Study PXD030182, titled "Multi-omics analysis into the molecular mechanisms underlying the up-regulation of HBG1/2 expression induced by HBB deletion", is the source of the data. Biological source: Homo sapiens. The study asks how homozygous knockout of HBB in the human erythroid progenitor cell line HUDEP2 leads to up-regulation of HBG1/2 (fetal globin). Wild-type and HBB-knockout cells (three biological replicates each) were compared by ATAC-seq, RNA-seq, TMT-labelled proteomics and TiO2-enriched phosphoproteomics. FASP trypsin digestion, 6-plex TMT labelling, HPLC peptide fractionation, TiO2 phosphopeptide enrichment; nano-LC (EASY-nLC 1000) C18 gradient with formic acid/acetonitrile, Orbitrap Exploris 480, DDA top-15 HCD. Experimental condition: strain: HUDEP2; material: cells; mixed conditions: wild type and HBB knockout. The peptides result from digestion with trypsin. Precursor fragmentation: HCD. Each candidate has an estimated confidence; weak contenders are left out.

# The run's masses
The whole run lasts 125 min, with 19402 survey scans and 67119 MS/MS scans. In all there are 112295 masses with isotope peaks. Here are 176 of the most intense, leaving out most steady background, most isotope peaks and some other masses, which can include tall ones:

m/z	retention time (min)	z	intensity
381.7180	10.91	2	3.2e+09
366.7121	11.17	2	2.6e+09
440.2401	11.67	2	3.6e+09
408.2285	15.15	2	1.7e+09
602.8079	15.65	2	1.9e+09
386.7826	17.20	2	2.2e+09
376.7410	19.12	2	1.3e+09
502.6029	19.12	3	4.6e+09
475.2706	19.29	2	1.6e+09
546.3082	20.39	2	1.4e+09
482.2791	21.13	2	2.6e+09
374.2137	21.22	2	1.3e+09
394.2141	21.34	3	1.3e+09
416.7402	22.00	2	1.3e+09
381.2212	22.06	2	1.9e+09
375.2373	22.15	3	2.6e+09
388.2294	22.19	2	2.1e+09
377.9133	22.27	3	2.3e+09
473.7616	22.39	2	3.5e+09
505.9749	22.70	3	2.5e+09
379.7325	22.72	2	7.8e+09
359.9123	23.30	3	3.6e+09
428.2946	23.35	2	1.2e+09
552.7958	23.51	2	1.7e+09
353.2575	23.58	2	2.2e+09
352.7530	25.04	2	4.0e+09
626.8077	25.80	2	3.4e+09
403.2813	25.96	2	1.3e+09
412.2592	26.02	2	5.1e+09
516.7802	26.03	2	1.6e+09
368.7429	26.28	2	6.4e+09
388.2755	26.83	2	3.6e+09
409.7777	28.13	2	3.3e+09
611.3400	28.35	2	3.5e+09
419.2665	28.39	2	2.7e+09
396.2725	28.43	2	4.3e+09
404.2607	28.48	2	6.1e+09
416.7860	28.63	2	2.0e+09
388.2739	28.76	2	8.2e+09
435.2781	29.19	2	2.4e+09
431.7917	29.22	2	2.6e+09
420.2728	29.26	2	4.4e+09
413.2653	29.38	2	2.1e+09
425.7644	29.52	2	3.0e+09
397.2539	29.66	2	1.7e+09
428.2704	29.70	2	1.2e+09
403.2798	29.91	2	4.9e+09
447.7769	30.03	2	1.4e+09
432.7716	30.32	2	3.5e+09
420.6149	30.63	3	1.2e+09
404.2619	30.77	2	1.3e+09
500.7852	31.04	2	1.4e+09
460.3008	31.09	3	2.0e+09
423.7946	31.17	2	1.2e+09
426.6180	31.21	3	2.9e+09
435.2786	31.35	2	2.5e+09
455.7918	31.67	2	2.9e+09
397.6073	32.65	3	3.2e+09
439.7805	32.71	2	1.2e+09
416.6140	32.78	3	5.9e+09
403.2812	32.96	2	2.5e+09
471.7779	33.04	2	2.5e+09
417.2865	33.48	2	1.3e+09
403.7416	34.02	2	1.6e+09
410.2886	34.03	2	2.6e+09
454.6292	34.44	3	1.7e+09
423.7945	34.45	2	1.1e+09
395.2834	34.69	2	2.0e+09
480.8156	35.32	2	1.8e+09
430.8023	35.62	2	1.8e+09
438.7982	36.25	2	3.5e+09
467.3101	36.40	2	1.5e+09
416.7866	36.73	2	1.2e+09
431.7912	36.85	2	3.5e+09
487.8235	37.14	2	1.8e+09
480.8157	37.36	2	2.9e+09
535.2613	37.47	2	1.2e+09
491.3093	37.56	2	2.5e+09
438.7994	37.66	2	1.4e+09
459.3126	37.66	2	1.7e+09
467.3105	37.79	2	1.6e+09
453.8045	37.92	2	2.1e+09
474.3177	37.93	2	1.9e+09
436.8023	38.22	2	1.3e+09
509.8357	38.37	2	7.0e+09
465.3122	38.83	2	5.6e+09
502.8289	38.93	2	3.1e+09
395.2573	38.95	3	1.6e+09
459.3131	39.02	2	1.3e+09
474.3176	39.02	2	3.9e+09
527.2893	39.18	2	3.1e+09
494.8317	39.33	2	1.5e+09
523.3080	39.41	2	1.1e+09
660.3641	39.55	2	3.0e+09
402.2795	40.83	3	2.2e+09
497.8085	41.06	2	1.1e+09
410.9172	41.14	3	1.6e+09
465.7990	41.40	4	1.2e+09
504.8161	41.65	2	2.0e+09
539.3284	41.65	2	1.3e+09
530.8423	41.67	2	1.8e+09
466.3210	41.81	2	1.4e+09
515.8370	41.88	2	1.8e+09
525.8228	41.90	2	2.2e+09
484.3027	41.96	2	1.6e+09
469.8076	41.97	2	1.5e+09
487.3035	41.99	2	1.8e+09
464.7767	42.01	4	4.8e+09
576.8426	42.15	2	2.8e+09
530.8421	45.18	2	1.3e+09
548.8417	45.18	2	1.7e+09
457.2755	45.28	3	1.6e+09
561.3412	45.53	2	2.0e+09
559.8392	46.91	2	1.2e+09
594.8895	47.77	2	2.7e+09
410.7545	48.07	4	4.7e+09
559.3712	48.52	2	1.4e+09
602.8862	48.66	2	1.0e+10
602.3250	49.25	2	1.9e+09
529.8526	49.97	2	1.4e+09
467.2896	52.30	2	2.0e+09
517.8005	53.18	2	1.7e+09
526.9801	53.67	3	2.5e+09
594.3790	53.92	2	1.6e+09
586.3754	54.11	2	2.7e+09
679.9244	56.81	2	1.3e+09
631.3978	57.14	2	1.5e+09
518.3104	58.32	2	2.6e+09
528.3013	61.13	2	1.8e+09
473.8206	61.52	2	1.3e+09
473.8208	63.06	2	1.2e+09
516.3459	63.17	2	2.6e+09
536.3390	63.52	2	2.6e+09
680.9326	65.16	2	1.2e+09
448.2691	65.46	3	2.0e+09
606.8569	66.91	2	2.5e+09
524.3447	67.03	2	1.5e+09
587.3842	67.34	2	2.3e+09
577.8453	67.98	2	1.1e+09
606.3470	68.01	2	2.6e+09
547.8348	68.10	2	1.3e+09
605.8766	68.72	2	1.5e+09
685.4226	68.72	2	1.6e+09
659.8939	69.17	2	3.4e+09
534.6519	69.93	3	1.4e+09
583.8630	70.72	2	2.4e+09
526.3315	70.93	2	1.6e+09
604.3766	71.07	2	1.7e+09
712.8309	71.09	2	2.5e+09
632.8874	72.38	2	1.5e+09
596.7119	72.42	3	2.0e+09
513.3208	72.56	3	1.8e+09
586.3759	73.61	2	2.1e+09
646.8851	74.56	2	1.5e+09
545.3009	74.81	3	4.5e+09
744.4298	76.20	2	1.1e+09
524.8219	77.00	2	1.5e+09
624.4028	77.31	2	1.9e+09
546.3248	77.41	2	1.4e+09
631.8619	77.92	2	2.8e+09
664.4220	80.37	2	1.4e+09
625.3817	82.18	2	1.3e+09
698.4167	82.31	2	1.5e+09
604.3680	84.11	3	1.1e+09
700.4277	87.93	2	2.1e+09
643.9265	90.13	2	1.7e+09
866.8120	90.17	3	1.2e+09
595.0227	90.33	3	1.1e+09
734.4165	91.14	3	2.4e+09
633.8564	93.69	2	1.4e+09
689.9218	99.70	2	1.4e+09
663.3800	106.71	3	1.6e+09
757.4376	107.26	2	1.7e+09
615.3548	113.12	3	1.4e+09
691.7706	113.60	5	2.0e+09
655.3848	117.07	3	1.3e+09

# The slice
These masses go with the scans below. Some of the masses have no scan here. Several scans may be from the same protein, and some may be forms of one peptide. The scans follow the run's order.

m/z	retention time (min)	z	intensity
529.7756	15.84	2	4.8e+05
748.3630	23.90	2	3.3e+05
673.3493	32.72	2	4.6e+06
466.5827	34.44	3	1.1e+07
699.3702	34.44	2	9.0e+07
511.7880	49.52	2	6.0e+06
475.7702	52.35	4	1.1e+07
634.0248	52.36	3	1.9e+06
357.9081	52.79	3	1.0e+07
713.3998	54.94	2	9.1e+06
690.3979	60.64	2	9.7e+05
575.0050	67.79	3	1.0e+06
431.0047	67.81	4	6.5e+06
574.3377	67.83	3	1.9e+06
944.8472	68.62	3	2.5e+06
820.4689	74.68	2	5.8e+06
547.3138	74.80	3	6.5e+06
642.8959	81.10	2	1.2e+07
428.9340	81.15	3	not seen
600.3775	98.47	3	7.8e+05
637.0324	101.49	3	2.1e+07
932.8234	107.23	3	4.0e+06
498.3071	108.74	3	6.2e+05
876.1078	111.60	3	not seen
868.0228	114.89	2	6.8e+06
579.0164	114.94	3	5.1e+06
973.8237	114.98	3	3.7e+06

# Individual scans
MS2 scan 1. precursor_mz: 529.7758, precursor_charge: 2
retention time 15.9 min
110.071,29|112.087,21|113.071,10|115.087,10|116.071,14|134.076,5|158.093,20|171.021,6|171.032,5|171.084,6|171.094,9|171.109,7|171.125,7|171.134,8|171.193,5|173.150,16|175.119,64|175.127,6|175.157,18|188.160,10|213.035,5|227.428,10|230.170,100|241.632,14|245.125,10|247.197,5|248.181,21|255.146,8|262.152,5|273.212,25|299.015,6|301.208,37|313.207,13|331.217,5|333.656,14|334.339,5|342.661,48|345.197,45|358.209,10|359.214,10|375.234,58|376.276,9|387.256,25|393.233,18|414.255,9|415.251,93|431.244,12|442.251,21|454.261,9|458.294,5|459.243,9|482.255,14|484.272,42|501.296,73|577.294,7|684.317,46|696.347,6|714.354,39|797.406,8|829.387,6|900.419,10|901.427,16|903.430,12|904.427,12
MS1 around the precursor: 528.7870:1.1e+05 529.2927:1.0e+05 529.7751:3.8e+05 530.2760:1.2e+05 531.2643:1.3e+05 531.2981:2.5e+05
Interpretation: [TMT6plex]-DHSDLSR
Assignment confidence: 95%
Not ruled out: nothing close
Annotation: H immonium 110.071; R-NH3 immonium 112.087; y1-NH3 158.093; y1 175.119; whole tag 230.170; y2-NH3 245.125; y2 262.152; b4-H2O++ 333.656; b4++ 342.661; b1 345.197; y3-NH3 358.209; y3 375.234; a2 454.261; b2 482.255; y5 577.294; b4 684.317; y6-H2O 696.347; y6 714.354; b5 797.406

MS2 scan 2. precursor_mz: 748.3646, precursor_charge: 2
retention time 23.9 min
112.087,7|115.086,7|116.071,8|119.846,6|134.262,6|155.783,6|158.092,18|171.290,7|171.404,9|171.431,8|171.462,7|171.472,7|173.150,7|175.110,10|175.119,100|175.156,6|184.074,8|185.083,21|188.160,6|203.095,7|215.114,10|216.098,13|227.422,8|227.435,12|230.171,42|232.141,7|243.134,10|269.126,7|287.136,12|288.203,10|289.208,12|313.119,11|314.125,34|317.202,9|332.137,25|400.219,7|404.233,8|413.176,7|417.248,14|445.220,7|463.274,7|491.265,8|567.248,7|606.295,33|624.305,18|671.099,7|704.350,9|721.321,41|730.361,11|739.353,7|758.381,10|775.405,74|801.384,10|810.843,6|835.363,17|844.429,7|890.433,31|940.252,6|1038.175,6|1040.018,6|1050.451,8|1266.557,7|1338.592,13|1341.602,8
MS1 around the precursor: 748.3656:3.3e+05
Interpretation: [TMT6plex]-SSSDN[Deamidated]NTNTLGR
Assignment confidence: 99%
Not ruled out: nothing close
Annotation: R-NH3 immonium 112.087; y1-NH3 158.092; y1 175.119; y2-NH3 215.114; internal NT 216.098; whole tag 230.171; y2 232.141; a1 289.208; b1 317.202; b2 404.233; a3 463.274; b3 491.265; b4 606.295; b5 721.321; parent-H2O++ 739.353; y7-NH3 758.381; y7 775.405; b6 835.363; y8 890.433; b8 1050.451

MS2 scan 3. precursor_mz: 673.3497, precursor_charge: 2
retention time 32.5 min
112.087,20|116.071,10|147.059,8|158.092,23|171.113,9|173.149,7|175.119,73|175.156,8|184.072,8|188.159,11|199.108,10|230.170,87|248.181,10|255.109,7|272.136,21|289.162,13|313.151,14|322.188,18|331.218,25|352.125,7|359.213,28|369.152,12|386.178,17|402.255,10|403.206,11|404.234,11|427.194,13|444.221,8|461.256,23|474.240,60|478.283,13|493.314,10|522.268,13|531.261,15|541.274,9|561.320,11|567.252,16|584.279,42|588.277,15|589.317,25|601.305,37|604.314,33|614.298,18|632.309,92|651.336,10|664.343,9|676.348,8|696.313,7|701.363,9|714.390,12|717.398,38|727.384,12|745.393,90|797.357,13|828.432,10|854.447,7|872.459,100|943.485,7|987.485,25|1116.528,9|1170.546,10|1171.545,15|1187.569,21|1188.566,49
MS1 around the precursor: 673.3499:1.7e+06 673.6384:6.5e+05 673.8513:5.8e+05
Interpretation: [TMT6plex]-EDGTLPTNNR
Assignment confidence: 99%
Not ruled out: nothing close
Annotation: R-NH3 immonium 112.087; y1-NH3 158.092; internal PT-CO 171.113; y1 175.119; internal PT 199.108; whole tag 230.170; y2-NH3 272.136; y2 289.162; internal PTN 313.151; a1 331.218; b1 359.213; y3-NH3 386.178; y3 403.206; internal PTNN 427.194; b2 474.240; b3 531.261; y5-NH3 584.279; y5 601.305; a4 604.314; b4-H2O 614.298; b4 632.309; parent-H2O++ 664.343; y6 714.390; a5 717.398; b5-H2O 727.384; b5 745.393; y8-H2O 854.447; y8 872.459; b7 943.485; y9 987.485

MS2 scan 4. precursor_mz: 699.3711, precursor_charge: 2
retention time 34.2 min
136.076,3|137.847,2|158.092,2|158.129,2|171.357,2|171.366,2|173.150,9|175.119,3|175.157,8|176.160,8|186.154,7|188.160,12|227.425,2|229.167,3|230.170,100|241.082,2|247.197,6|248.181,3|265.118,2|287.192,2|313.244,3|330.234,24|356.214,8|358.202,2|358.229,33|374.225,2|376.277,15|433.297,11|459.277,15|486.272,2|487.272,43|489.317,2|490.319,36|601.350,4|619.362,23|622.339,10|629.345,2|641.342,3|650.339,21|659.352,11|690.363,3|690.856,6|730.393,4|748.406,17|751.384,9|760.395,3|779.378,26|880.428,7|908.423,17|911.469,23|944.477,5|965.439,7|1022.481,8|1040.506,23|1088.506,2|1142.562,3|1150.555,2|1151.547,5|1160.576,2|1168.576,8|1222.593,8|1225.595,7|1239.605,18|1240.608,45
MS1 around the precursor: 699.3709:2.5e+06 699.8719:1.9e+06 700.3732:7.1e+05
Interpretation: [TMT6plex]-QEYEEGGK[TMT6plex]
Assignment confidence: 99%
Not ruled out: nothing close
Annotation: Y immonium 136.076; whole tag 230.170; a1 330.234; b1 358.229; y1 376.277; y2 433.297; a2 459.277; b2 487.272; y3 490.319; y4-H2O 601.350; y4 619.362; a3 622.339; b3 650.339; parent-H2O++ 690.363; parent-NH3++ 690.856; y5-H2O 730.393; y5 748.406; a4 751.384; b4 779.378; a5 880.428; b5 908.423; y6 911.469; b6 965.439; y7 1040.506

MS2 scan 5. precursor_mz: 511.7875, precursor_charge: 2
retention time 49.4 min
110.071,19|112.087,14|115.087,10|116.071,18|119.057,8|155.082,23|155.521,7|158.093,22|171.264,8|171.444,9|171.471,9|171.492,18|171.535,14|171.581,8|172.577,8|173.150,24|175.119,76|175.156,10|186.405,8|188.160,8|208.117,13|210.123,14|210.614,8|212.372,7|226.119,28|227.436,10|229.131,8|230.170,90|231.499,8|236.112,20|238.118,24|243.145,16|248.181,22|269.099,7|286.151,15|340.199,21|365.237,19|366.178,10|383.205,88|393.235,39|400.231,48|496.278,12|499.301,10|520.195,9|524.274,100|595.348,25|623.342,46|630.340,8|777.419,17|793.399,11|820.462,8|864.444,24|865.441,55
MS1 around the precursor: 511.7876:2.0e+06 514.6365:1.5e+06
Interpretation: [TMT6plex]-YMVPGAR
Assignment confidence: 98%
Not ruled out: nothing close
Annotation: R-NH3 immonium 112.087; internal PG 155.082; y1-NH3 158.093; y1 175.119; internal PGA 226.119; y2-NH3 229.131; whole tag 230.170; y3-NH3 286.151; a1 365.237; y4-NH3 383.205; b1 393.235; y4 400.231; a2 496.278; y5 499.301; b2 524.274; a3 595.348; b3 623.342; y6 630.340; b5 777.419

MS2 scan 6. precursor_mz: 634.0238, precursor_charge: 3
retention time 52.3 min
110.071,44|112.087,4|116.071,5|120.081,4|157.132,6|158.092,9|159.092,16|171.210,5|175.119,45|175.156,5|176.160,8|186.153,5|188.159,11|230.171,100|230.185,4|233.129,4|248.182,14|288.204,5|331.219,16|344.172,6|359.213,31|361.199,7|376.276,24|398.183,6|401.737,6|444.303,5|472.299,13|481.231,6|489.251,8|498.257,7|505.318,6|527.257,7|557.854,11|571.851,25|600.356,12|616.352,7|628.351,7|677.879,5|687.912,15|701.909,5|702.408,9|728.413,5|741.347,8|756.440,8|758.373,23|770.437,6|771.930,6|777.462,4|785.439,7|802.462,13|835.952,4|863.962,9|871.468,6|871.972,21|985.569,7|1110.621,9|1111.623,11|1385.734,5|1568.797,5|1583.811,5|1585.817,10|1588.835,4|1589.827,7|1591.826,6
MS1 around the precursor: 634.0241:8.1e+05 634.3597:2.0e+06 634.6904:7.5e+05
Interpretation: [TMT6plex]-ELQQGK[TMT6plex]PYHWR
Assignment confidence: 99%
Not ruled out: nothing close
Annotation: H immonium 110.071; R-NH3 immonium 112.087; y1-NH3 158.092; W immonium 159.092; y1 175.119; whole tag 230.171; a1 331.219; y2-NH3 344.172; b1 359.213; y2 361.199; internal PYH 398.183; a2 444.303; b2 472.299; y3-NH3 481.231; y3 498.257; b6++ 571.851; b3 600.356; parent-NH3+++ 628.351; b8++ 701.909; b4 728.413; y5-NH3 741.347; y5 758.373; b9++ 770.437; b5 785.439

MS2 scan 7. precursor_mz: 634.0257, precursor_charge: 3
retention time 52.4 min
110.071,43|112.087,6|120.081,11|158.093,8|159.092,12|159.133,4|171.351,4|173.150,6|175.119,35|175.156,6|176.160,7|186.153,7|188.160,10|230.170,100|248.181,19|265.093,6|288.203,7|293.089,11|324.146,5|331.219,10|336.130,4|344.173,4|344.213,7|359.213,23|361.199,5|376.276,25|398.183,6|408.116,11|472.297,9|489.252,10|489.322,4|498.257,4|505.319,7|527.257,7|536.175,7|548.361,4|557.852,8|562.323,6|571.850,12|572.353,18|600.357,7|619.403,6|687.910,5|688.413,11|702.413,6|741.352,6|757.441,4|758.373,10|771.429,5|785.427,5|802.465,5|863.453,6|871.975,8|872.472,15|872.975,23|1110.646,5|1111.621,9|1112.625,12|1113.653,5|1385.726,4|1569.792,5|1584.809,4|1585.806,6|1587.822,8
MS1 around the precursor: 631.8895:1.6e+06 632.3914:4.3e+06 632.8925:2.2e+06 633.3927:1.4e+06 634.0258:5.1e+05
The same precursor as scan 6 and at about the same time. The peaks in common include scan 6's b1, b2, b3, b6++, y1, y2, y3 and y5.
Interpretation: [TMT6plex]-ELQQGK[TMT6plex]PYHWR
Assignment confidence: 99%
Not ruled out: nothing close
Annotation: H immonium 110.071; R-NH3 immonium 112.087; y1-NH3 158.093; W immonium 159.092; y1 175.119; whole tag 230.170; a1 331.219; y2-NH3 344.173; b1 359.213; y2 361.199; internal PYH 398.183; b2 472.297; y3 498.257; b6++ 571.850; b3 600.357; y5-NH3 741.352; y5 758.373; y10++ 771.429

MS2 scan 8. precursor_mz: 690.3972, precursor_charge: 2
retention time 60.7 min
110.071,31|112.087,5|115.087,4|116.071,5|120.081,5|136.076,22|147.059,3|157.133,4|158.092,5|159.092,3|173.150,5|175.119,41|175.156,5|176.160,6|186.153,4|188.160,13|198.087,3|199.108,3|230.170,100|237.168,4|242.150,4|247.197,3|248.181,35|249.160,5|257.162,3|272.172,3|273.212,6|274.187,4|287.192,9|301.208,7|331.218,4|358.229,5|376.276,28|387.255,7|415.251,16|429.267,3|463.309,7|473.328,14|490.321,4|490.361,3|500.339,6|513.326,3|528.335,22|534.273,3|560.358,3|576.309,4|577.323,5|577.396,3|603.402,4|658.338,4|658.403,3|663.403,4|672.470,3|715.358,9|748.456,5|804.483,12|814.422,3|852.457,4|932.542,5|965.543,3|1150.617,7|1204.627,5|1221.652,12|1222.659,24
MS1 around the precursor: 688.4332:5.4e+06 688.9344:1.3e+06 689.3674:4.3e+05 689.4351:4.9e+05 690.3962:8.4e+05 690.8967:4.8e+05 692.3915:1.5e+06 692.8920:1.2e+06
Interpretation: [TMT6plex]-GQLYLQSSVR
Assignment confidence: 99%
Not ruled out: nothing close
Annotation: R-NH3 immonium 112.087; Y immonium 136.076; y1-NH3 158.092; y1 175.119; whole tag 230.170; y2-NH3 257.162; y2 274.187; b1 287.192; a2 387.255; b2 415.251; a3 500.339; b3 528.335; y5 576.309; b5 804.483; y7 852.457; b6 932.542; y8 965.543

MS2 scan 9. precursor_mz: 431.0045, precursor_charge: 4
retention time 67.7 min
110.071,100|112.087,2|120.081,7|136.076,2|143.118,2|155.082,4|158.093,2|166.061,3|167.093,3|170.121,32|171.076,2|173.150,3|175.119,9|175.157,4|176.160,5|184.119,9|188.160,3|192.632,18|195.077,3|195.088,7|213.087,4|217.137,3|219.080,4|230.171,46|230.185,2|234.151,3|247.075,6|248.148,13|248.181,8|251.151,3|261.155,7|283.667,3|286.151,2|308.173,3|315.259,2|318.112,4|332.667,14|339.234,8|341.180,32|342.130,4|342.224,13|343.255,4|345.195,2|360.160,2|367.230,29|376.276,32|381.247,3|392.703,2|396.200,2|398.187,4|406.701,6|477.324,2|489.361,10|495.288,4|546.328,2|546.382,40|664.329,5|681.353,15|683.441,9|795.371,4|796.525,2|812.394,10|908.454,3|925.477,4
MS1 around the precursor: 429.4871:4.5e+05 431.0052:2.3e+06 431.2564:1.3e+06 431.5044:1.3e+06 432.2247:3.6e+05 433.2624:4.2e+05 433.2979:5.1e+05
Interpretation: [TMT6plex]-HQADMLLHGIK[TMT6plex]
Assignment confidence: 99%
Not ruled out: nothing close
Annotation: H immonium 110.071; internal HG-CO 167.093; b1++ 184.119; internal HG 195.088; internal DM-CO 219.080; whole tag 230.171; internal DM 247.075; b2++ 248.148; internal LH 251.151; b3++ 283.667; internal LHG 308.173; internal ADM 318.112; b4-NH3++ 332.667; a1 339.234; b4++ 341.180; y4++ 342.224; internal DML 360.160; b1 367.230; y1 376.276; b5-NH3++ 398.187; b5++ 406.701; y2 489.361; b2 495.288; y3 546.382; b4-NH3 664.329; b4 681.353; y4 683.441; b5-NH3 795.371; y5 796.525; b5 812.394; b6-NH3 908.454; b6 925.477

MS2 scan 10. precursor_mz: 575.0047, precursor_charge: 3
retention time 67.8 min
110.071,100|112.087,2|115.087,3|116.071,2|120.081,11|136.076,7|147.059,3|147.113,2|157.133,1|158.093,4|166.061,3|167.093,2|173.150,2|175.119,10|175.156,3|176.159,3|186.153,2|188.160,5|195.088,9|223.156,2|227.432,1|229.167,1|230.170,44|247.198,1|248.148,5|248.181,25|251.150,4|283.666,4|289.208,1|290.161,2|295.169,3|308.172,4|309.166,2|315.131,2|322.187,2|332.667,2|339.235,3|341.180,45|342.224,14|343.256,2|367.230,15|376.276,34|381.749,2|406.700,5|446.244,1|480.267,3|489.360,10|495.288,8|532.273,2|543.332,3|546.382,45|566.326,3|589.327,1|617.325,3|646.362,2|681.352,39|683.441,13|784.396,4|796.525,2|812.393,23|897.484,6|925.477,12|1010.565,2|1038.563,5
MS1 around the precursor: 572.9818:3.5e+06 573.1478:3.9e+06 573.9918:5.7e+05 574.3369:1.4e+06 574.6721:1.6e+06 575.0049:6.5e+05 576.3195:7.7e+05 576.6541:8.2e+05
Interpretation: [TMT6plex]-HQADMLLHGIK[TMT6plex] as its M+2 isotope
Assignment confidence: 99%
Not ruled out: nothing close
Annotation: H immonium 110.071; internal HG-CO 167.093; internal HG 195.088; internal LH-CO 223.156; whole tag 230.170; b2++ 248.148; internal LH 251.150; b3++ 283.666; internal LHG 308.172; internal QAD 315.131; b4-NH3++ 332.667; a1 339.235; b4++ 341.180; y4++ 342.224; b1 367.230; y1 376.276; b5++ 406.700; y2 489.360; b2 495.288; y3 546.382; b3 566.326; b4 681.352; y4 683.441; a5 784.396; y5 796.525; b5 812.393; a6 897.484; b6 925.477; a7 1010.565; b7 1038.563

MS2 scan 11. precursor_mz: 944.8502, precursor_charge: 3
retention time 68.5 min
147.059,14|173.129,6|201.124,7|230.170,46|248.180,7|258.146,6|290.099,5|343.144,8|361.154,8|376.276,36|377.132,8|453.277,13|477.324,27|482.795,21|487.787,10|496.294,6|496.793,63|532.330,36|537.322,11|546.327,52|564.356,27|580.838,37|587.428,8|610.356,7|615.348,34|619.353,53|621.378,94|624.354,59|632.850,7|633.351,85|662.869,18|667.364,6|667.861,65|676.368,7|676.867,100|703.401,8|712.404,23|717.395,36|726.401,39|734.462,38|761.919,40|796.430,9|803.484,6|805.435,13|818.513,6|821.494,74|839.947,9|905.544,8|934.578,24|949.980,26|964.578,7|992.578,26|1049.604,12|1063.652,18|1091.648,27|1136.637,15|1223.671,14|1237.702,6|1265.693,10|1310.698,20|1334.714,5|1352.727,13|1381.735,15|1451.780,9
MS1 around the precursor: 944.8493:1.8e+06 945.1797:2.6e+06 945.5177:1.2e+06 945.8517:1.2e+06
Interpretation: [+229.1629]-K[+229.1629]GSSSSVC[+71.0371]SVASSSDISLGSTK[+229.1629]
Assignment confidence: 90%
Not ruled out: nothing close
Annotation: internal IS-CO 173.129; internal IS 201.124; whole tag 230.170; internal SVA 258.146; internal SSD 290.099; internal SVC[+71.0371]-H2O 343.144; internal SVC[+71.0371] 361.154; y1 376.276; internal SSSD 377.132; b5++ 453.277; y2 477.324; b6-H2O++ 487.787; b6++ 496.793; b7-H2O++ 537.322; b7++ 546.327; y3 564.356; b1 587.428; y4 621.378; b8++ 633.351; b9-H2O++ 667.861; b9++ 676.867; b10-H2O++ 717.395; b10++ 726.401; y5 734.462; b11++ 761.919; b12-H2O++ 796.430; y6-H2O 803.484; b12++ 805.435; b4 818.513; y6 821.494; b13-H2O++ 839.947; b5 905.544; y7 934.578; b15++ 949.980; a6 964.578; b6 992.578; y8 1049.604; a7 1063.652; b7 1091.648; y9 1136.637; y10 1223.671; a8 1237.702; b8 1265.693; y11 1310.698; b9-H2O 1334.714; b9 1352.727; y12 1381.735

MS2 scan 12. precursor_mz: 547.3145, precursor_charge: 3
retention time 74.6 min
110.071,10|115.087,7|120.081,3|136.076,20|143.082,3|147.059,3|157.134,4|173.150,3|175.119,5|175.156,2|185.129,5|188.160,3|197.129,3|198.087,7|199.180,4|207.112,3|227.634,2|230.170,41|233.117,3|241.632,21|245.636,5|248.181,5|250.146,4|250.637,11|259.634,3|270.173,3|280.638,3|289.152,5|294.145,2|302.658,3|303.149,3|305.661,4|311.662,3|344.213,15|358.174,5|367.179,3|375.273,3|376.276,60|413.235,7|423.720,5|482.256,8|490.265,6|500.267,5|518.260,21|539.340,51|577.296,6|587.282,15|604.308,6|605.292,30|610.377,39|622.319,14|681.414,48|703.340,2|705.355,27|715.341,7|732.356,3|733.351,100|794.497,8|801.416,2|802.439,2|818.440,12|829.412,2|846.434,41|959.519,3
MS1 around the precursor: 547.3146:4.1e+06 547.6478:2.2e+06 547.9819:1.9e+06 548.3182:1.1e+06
Interpretation: [+229.1629]-NC[+71.0371]SQLIAAYK[+229.1629]
Assignment confidence: 90%
Not ruled out: nothing close
Annotation: internal AA-CO 115.087; Y immonium 136.076; internal AA 143.082; internal IA-CO 157.134; internal IA 185.129; whole tag 230.170; y2++ 270.173; b1 344.213; y1 376.276; a2 490.265; b2 518.260; y2 539.340; a3 577.296; b3-H2O 587.282; b3 605.292; y3 610.377; y4 681.414; a4 705.355; b4-H2O 715.341; b4 733.351; y5 794.497; a5 818.440; b5-NH3 829.412; b5 846.434; b6 959.519

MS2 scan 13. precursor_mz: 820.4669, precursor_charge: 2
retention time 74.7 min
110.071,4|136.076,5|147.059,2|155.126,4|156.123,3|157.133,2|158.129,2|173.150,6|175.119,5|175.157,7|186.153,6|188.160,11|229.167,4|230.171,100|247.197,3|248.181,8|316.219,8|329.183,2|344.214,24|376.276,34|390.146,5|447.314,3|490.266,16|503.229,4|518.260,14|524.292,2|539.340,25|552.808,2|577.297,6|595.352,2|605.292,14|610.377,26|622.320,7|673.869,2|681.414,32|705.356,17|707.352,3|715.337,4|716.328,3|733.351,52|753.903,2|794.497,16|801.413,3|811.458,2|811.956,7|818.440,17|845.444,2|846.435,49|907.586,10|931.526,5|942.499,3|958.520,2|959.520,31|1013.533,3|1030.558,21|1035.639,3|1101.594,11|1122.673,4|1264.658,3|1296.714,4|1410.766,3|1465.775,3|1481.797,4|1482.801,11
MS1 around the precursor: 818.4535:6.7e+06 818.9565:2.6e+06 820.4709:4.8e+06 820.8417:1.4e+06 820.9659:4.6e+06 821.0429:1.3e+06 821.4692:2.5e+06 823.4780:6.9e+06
Same neutral mass as scan 12, in a different charge state and at about the same time. The peaks in common include scan 12's b4, b5, b6, y1, y2, y3, y4 and y5.
Interpretation: [+229.1629]-NC[+71.0371]SQLIAAYK[+229.1629]
Assignment confidence: 90%
Not ruled out: nothing close
Annotation: Y immonium 136.076; whole tag 230.171; a1 316.219; internal SQL 329.183; b1 344.214; y1 376.276; internal C[+71.0371]SQ 390.146; a2 490.266; internal C[+71.0371]SQL 503.229; b2 518.260; y2 539.340; a3 577.297; b3 605.292; y3 610.377; y4 681.414; a4 705.356; b4-H2O 715.337; b4-NH3 716.328; b4 733.351; y5 794.497; parent-H2O++ 811.458; parent-NH3++ 811.956; a5 818.440; b5 846.435; y6 907.586; a6 931.526; b6-NH3 942.499; b6 959.520; b7-NH3 1013.533; b7 1030.558; y7 1035.639; b8 1101.594; y8 1122.673; b9 1264.658; y9 1296.714

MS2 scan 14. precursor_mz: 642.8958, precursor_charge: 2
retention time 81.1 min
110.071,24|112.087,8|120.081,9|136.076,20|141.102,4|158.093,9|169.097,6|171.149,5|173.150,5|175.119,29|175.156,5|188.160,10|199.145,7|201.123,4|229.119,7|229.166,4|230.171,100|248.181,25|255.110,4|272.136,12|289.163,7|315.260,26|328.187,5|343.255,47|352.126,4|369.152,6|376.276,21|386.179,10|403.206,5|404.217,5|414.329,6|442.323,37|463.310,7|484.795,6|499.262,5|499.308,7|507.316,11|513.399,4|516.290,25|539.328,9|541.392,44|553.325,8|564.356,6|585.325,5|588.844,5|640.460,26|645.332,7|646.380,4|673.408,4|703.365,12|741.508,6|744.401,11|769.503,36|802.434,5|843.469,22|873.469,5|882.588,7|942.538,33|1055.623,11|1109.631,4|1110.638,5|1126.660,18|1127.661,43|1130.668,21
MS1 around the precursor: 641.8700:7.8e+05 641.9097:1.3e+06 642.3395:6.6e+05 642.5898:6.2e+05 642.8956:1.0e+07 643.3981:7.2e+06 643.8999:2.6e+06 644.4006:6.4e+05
Interpretation: [TMT6plex]-LVVVELNNR
Assignment confidence: 99%
Not ruled out: nothing close
Annotation: R-NH3 immonium 112.087; y1-NH3 158.093; internal VV-CO 171.149; y1 175.119; internal VV 199.145; internal VE-CO 201.123; internal VE 229.119; whole tag 230.171; y2-NH3 272.136; y2 289.163; a1 315.260; internal VVE 328.187; b1 343.255; y3-NH3 386.179; y3 403.206; a2 414.329; b2 442.323; y4-NH3 499.262; a3 513.399; y4 516.290; b3 541.392; b4 640.460; y5 645.332; a5 741.508; y6 744.401; b5 769.503; y7 843.469; b6 882.588; y8 942.538

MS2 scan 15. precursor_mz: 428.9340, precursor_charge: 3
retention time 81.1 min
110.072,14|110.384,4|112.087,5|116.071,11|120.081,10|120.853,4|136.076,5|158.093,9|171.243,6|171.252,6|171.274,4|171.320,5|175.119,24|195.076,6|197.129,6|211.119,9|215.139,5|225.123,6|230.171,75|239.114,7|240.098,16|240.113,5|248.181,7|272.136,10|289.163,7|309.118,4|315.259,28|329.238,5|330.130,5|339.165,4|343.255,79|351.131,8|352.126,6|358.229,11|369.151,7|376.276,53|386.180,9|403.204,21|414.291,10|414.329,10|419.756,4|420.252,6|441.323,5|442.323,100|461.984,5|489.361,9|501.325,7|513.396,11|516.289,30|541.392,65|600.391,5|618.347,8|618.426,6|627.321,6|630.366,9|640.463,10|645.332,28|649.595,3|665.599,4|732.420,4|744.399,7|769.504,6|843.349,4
Same neutral mass as scan 14, at another charge and at about the same time. Shared peaks include scan 14's b4, b5, y1, y2, y3, y4, y5 and y6.
Interpretation: [TMT6plex]-LVVVELNNR
Assignment confidence: 99%
Not ruled out: nothing close
Annotation: R-NH3 immonium 112.087; y1-NH3 158.093; y1 175.119; whole tag 230.171; y2-NH3 272.136; y2 289.163; a1 315.259; b1 343.255; y3-NH3 386.180; y3 403.204; a2 414.329; b2 442.323; a3 513.396; y4 516.289; b3 541.392; y5-H2O 627.321; b4 640.463; y5 645.332; y6 744.399; b5 769.504

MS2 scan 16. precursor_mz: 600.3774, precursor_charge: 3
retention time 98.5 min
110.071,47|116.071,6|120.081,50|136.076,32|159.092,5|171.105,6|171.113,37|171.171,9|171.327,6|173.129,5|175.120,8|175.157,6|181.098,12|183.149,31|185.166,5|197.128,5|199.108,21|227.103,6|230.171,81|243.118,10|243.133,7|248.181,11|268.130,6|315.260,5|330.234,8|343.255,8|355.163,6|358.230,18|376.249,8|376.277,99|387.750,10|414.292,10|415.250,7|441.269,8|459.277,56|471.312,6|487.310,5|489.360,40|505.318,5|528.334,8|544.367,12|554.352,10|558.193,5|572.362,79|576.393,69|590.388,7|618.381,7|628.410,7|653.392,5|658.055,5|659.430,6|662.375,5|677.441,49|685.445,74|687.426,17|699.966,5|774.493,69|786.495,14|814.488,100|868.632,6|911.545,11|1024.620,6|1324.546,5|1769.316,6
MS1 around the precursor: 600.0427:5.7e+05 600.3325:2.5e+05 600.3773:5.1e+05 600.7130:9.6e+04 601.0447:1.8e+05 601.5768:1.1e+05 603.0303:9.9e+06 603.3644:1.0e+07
Interpretation: [TMT6plex]-QTILEPIPTSLK[TMT6plex] as its M+1 isotope
Assignment confidence: 99%
Not ruled out: nothing close
Annotation: internal PT-CO 171.113; internal PT-H2O 181.098; internal PT 199.108; internal EP 227.103; whole tag 230.171; internal LE 243.133; a1 330.234; b1 358.230; y1 376.277; y5++ 387.750; b2-H2O 441.269; b2 459.277; y2 489.360; a3 544.367; b3-H2O 554.352; b3 572.362; y3 576.393; y4-H2O 659.430; y4 677.441; b4 685.445; y5 774.493; a5 786.495; b5 814.488; b6 911.545; b7 1024.620

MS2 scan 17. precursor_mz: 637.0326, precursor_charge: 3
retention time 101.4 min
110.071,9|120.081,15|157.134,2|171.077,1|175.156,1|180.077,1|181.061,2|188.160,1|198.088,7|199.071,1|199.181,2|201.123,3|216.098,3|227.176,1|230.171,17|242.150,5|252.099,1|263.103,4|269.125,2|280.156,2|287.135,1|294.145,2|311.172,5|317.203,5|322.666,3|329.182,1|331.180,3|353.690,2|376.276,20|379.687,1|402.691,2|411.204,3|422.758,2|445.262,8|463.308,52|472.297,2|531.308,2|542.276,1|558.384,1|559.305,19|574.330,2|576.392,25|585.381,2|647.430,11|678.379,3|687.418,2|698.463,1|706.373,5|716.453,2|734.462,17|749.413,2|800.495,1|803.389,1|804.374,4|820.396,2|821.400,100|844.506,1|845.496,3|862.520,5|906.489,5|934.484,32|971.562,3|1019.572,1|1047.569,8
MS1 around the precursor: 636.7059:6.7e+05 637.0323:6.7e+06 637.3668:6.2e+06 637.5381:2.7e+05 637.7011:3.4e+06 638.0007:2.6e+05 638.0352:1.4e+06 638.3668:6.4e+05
Interpretation: [TMT6plex]-SQNFDILQSAISK[TMT6plex]
Assignment confidence: 99%
Not ruled out: nothing close
Annotation: F immonium 120.081; internal QS-H2O 198.088; internal IL-CO 199.181; internal IS 201.123; internal QS 216.098; internal IL 227.176; whole tag 230.171; internal LQ 242.150; internal FD 263.103; internal QSA-H2O 269.125; internal QSA 287.135; internal LQS-H2O 311.172; b1 317.203; internal LQS 329.182; y1 376.276; y6-H2O++ 422.758; b2 445.262; y2 463.308; a3 531.308; b3-NH3 542.276; y3-H2O 558.384; b3 559.305; y3 576.392; y4 647.430; a4 678.379; b4 706.373; y5-H2O 716.453; y5 734.462; b5-H2O 803.389; b5-NH3 804.374; b5 821.400; y6-H2O 844.506; y6-NH3 845.496; y6 862.520; a6 906.489; b6 934.484; a7 1019.572; b7 1047.569

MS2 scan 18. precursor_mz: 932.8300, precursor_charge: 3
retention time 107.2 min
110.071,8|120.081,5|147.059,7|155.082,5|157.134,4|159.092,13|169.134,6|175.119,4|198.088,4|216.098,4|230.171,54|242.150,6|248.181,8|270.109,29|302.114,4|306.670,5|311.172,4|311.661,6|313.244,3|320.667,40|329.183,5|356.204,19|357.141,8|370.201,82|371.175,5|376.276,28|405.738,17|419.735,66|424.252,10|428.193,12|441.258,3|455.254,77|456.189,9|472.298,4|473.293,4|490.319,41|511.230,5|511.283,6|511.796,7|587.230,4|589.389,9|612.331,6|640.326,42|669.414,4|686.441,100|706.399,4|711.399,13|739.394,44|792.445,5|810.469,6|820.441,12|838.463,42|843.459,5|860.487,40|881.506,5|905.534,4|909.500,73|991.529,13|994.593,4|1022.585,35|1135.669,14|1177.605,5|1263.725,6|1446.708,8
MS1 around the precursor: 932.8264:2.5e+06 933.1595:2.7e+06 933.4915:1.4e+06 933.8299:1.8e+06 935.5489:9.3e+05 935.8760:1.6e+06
Interpretation: [+229.1629]-GHSEVVAILQSPGDWMC[+71.0371]PVNK[+229.1629]
Assignment confidence: 90%
Not ruled out: nothing close
Annotation: H immonium 110.071; internal PG 155.082; W immonium 159.092; internal QS-H2O 198.088; internal QS 216.098; whole tag 230.171; internal LQ 242.150; internal PGD 270.109; internal DW 302.114; internal PVN 311.172; b4-H2O++ 311.661; b4++ 320.667; internal LQS 329.183; internal SPGD 357.141; b5++ 370.201; internal C[+71.0371]PV 371.175; y1 376.276; b6++ 419.735; b2 424.252; b7++ 455.254; internal PGDW 456.189; y2-NH3 473.293; y2 490.319; b3 511.283; b8++ 511.796; internal PGDWM 587.230; y3 589.389; a4 612.331; b4 640.326; y4-NH3 669.414; y4 686.441; a5 711.399; b5 739.394; a6 810.469; b6 838.463; y5-NH3 843.459; y5 860.487; a7 881.506; b7 909.500; y6 991.529; a8 994.593; b8 1022.585; b9 1135.669; y7 1177.605; b10 1263.725; y10 1446.708

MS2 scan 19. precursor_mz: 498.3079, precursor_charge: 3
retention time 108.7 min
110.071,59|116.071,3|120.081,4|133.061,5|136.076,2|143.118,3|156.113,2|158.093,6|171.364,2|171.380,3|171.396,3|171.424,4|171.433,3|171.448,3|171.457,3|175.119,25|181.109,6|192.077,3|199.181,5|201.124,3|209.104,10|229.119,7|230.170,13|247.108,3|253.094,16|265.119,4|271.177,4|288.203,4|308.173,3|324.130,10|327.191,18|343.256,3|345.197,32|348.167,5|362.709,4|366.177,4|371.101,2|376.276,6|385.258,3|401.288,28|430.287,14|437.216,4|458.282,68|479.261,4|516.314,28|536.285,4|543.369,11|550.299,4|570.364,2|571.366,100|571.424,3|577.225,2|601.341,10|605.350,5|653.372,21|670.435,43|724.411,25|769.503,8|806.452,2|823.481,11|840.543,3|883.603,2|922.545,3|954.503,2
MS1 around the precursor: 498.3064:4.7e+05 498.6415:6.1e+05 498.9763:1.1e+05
Interpretation: [TMT6plex]-DLLVVAHDLIR
Assignment confidence: 99%
Not ruled out: nothing close
Annotation: H immonium 110.071; y1-NH3 158.093; y1 175.119; internal AH-CO 181.109; internal DL-CO 201.124; internal AH 209.104; internal DL 229.119; whole tag 230.170; internal HD 253.094; y2-NH3 271.177; y2 288.203; internal VAH 308.173; internal AHD 324.130; y5++ 327.191; b1 345.197; y6++ 362.709; internal HDL 366.177; y3 401.288; a2 430.287; internal AHDL 437.216; b2 458.282; internal HDLI 479.261; y4 516.314; a3 543.369; b3 571.366; y5 653.372; b4 670.435; y6 724.411; b5 769.503; y7-NH3 806.452; y7 823.481; b6 840.543; y8 922.545

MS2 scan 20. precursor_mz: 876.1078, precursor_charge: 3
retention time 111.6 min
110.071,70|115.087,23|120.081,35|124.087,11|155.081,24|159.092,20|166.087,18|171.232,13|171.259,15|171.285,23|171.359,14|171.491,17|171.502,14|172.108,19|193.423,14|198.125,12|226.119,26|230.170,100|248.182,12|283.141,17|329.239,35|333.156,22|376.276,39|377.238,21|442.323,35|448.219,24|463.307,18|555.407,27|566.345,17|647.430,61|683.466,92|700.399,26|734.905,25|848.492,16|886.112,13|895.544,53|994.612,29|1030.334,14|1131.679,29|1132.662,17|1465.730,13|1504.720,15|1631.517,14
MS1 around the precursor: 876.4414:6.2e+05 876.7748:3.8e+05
Interpretation: no confident match

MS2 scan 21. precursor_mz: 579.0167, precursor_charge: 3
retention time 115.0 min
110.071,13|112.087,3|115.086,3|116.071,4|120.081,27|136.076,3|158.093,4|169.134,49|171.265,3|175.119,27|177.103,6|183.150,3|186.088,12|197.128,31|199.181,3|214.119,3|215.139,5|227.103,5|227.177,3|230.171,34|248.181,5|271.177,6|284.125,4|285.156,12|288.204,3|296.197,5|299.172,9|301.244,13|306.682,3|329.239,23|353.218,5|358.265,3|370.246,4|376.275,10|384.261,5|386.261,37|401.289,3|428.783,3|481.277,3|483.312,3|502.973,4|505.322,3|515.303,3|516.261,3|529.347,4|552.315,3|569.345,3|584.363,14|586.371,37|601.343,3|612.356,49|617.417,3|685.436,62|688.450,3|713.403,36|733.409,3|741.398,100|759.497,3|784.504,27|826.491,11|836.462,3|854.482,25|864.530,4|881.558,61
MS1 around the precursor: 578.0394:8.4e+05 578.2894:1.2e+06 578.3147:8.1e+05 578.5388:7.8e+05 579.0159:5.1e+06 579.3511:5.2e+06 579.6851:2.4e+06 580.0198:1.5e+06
Interpretation: [TMT6plex]-VGPEELPVVGQLLR
Assignment confidence: 99%
Not ruled out: nothing close
Annotation: R-NH3 immonium 112.087; y1-NH3 158.093; internal PV-CO 169.134; y1 175.119; internal GQ 186.088; internal PV 197.128; internal LL-CO 199.181; internal PE 227.103; internal LL 227.177; whole tag 230.171; y2-NH3 271.177; internal GPE 284.125; internal VGQ 285.156; y2 288.204; internal PVV 296.197; internal GQL 299.172; a1 301.244; b1 329.239; internal PVVG 353.218; a2 358.265; y3-NH3 384.261; b2 386.261; y3 401.289; internal PVVGQ 481.277; b3 483.312; y4 529.347; y5-NH3 569.345; a4 584.363; y5 586.371; b4 612.356; y6 685.436; a5 713.403; b5 741.398; y7 784.504; a6 826.491; b6 854.482; y8-NH3 864.530; y8 881.558

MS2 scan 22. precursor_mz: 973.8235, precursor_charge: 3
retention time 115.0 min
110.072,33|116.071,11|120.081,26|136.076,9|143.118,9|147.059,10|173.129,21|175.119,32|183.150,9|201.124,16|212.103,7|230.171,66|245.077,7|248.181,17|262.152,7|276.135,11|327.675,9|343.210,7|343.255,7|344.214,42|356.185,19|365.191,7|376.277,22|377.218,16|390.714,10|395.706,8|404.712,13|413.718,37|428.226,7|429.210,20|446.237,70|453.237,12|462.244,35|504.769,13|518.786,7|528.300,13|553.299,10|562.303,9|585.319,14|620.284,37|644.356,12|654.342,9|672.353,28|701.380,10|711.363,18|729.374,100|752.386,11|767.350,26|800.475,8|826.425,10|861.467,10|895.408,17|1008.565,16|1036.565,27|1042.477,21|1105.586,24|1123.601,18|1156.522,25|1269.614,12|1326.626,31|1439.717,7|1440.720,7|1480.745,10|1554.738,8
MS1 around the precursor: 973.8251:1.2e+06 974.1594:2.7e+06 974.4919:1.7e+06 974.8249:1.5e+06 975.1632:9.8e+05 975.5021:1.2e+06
Interpretation: [+229.1629]-NPSGSGPPLSIEDLGLNFQFC[+71.0371]PSSR
Assignment confidence: 90%
Not ruled out: nothing close
Annotation: F immonium 120.081; internal LS-CO 173.129; y1 175.119; internal LS 201.124; whole tag 230.171; internal ED 245.077; y2 262.152; internal FQ 276.135; b1 344.214; y4-H2O 428.226; y4-NH3 429.210; y4 446.237; b3 528.300; b4 585.319; y5 620.284; a5 644.356; b5-H2O 654.342; b5 672.353; a6 701.380; b6-H2O 711.363; b6 729.374; y6 767.350; b7 826.425; y7 895.408; a9 1008.565; b9 1036.565; y8 1042.477; b10-H2O 1105.586; b10 1123.601; y9 1156.522; y10 1269.614; y11 1326.626; y12 1439.717; y12 M+1 1440.720; b13 1480.745; y13 1554.738

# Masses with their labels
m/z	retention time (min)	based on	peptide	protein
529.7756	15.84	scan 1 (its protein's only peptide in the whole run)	[TMT6plex]-DHSDLSR	ASTE1 (rests on one peptide)
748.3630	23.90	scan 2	[TMT6plex]-SSSDN[Deamidated]NTNTLGR	HECTD1
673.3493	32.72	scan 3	[TMT6plex]-EDGTLPTNNR	TEX10
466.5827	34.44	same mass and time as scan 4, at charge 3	[TMT6plex]-QEYEEGGK[TMT6plex]	ACTL6A (or a close relative)
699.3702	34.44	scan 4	[TMT6plex]-QEYEEGGK[TMT6plex]	ACTL6A (or a close relative)
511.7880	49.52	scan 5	[TMT6plex]-YMVPGAR	HECTD1
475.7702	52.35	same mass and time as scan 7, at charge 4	[TMT6plex]-ELQQGK[TMT6plex]PYHWR	HECTD1
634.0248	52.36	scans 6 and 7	[TMT6plex]-ELQQGK[TMT6plex]PYHWR	HECTD1
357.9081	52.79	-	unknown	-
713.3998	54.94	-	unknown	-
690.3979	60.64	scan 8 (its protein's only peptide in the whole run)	[TMT6plex]-GQLYLQSSVR	EIF2AK3 (rests on one peptide)
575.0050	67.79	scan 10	[TMT6plex]-HQADMLLHGIK[TMT6plex] as its M+2 isotope	FAM118A
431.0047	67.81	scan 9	[TMT6plex]-HQADMLLHGIK[TMT6plex]	FAM118A
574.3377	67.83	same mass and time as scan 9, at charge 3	[TMT6plex]-HQADMLLHGIK[TMT6plex]	FAM118A
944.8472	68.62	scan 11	[+229.1629]-K[+229.1629]GSSSSVC[+71.0371]SVASSSDISLGSTK[+229.1629]	HECTD1
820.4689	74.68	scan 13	[+229.1629]-NC[+71.0371]SQLIAAYK[+229.1629]	HECTD1
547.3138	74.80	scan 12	[+229.1629]-NC[+71.0371]SQLIAAYK[+229.1629]	HECTD1
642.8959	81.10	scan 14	[TMT6plex]-LVVVELNNR	HECTD1
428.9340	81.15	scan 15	[TMT6plex]-LVVVELNNR	HECTD1
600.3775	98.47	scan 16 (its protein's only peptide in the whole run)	[TMT6plex]-QTILEPIPTSLK[TMT6plex] as its M+1 isotope	ASTE1 (rests on one peptide)
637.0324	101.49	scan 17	[TMT6plex]-SQNFDILQSAISK[TMT6plex]	TEX10
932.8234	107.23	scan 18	[+229.1629]-GHSEVVAILQSPGDWMC[+71.0371]PVNK[+229.1629]	HECTD1
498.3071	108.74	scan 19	[TMT6plex]-DLLVVAHDLIR	FAM118A
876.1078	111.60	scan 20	unknown	-
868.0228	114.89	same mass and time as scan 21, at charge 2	[TMT6plex]-VGPEELPVVGQLLR	TEX10
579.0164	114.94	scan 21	[TMT6plex]-VGPEELPVVGQLLR	TEX10
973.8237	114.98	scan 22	[+229.1629]-NPSGSGPPLSIEDLGLNFQFC[+71.0371]PSSR	HECTD1

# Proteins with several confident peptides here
- Scans 1 and 16: 2 peptides of Single-strand DNA endonuclease ASTE1 (ASTE1, Q2TB18). These scans cover residues 425-431 and 452-463 of its 679 residues.
- Scans 2, 5, 6, 7, 11, 12, 13, 14, 15, 18 and 22: 8 peptides of E3 ubiquitin-protein ligase HECTD1 (HECTD1, Q9ULT8). These scans cover residues 106-114, 471-491, 654-664, 1273-1279, 1382-1403, 1569-1580, 1943-1952 and 2395-2419 of its 2610 residues.
- Scans 3, 17 and 21: 3 peptides of Testis-expressed protein 10 (TEX10, Q9NXF1). These scans cover residues 46-55, 747-759 and 852-865 of its 929 residues.
- Scans 9, 10 and 19: 2 peptides of Protein FAM118A (FAM118A, Q9NWS6). These scans cover residues 86-96 and 274-284 of its 357 residues.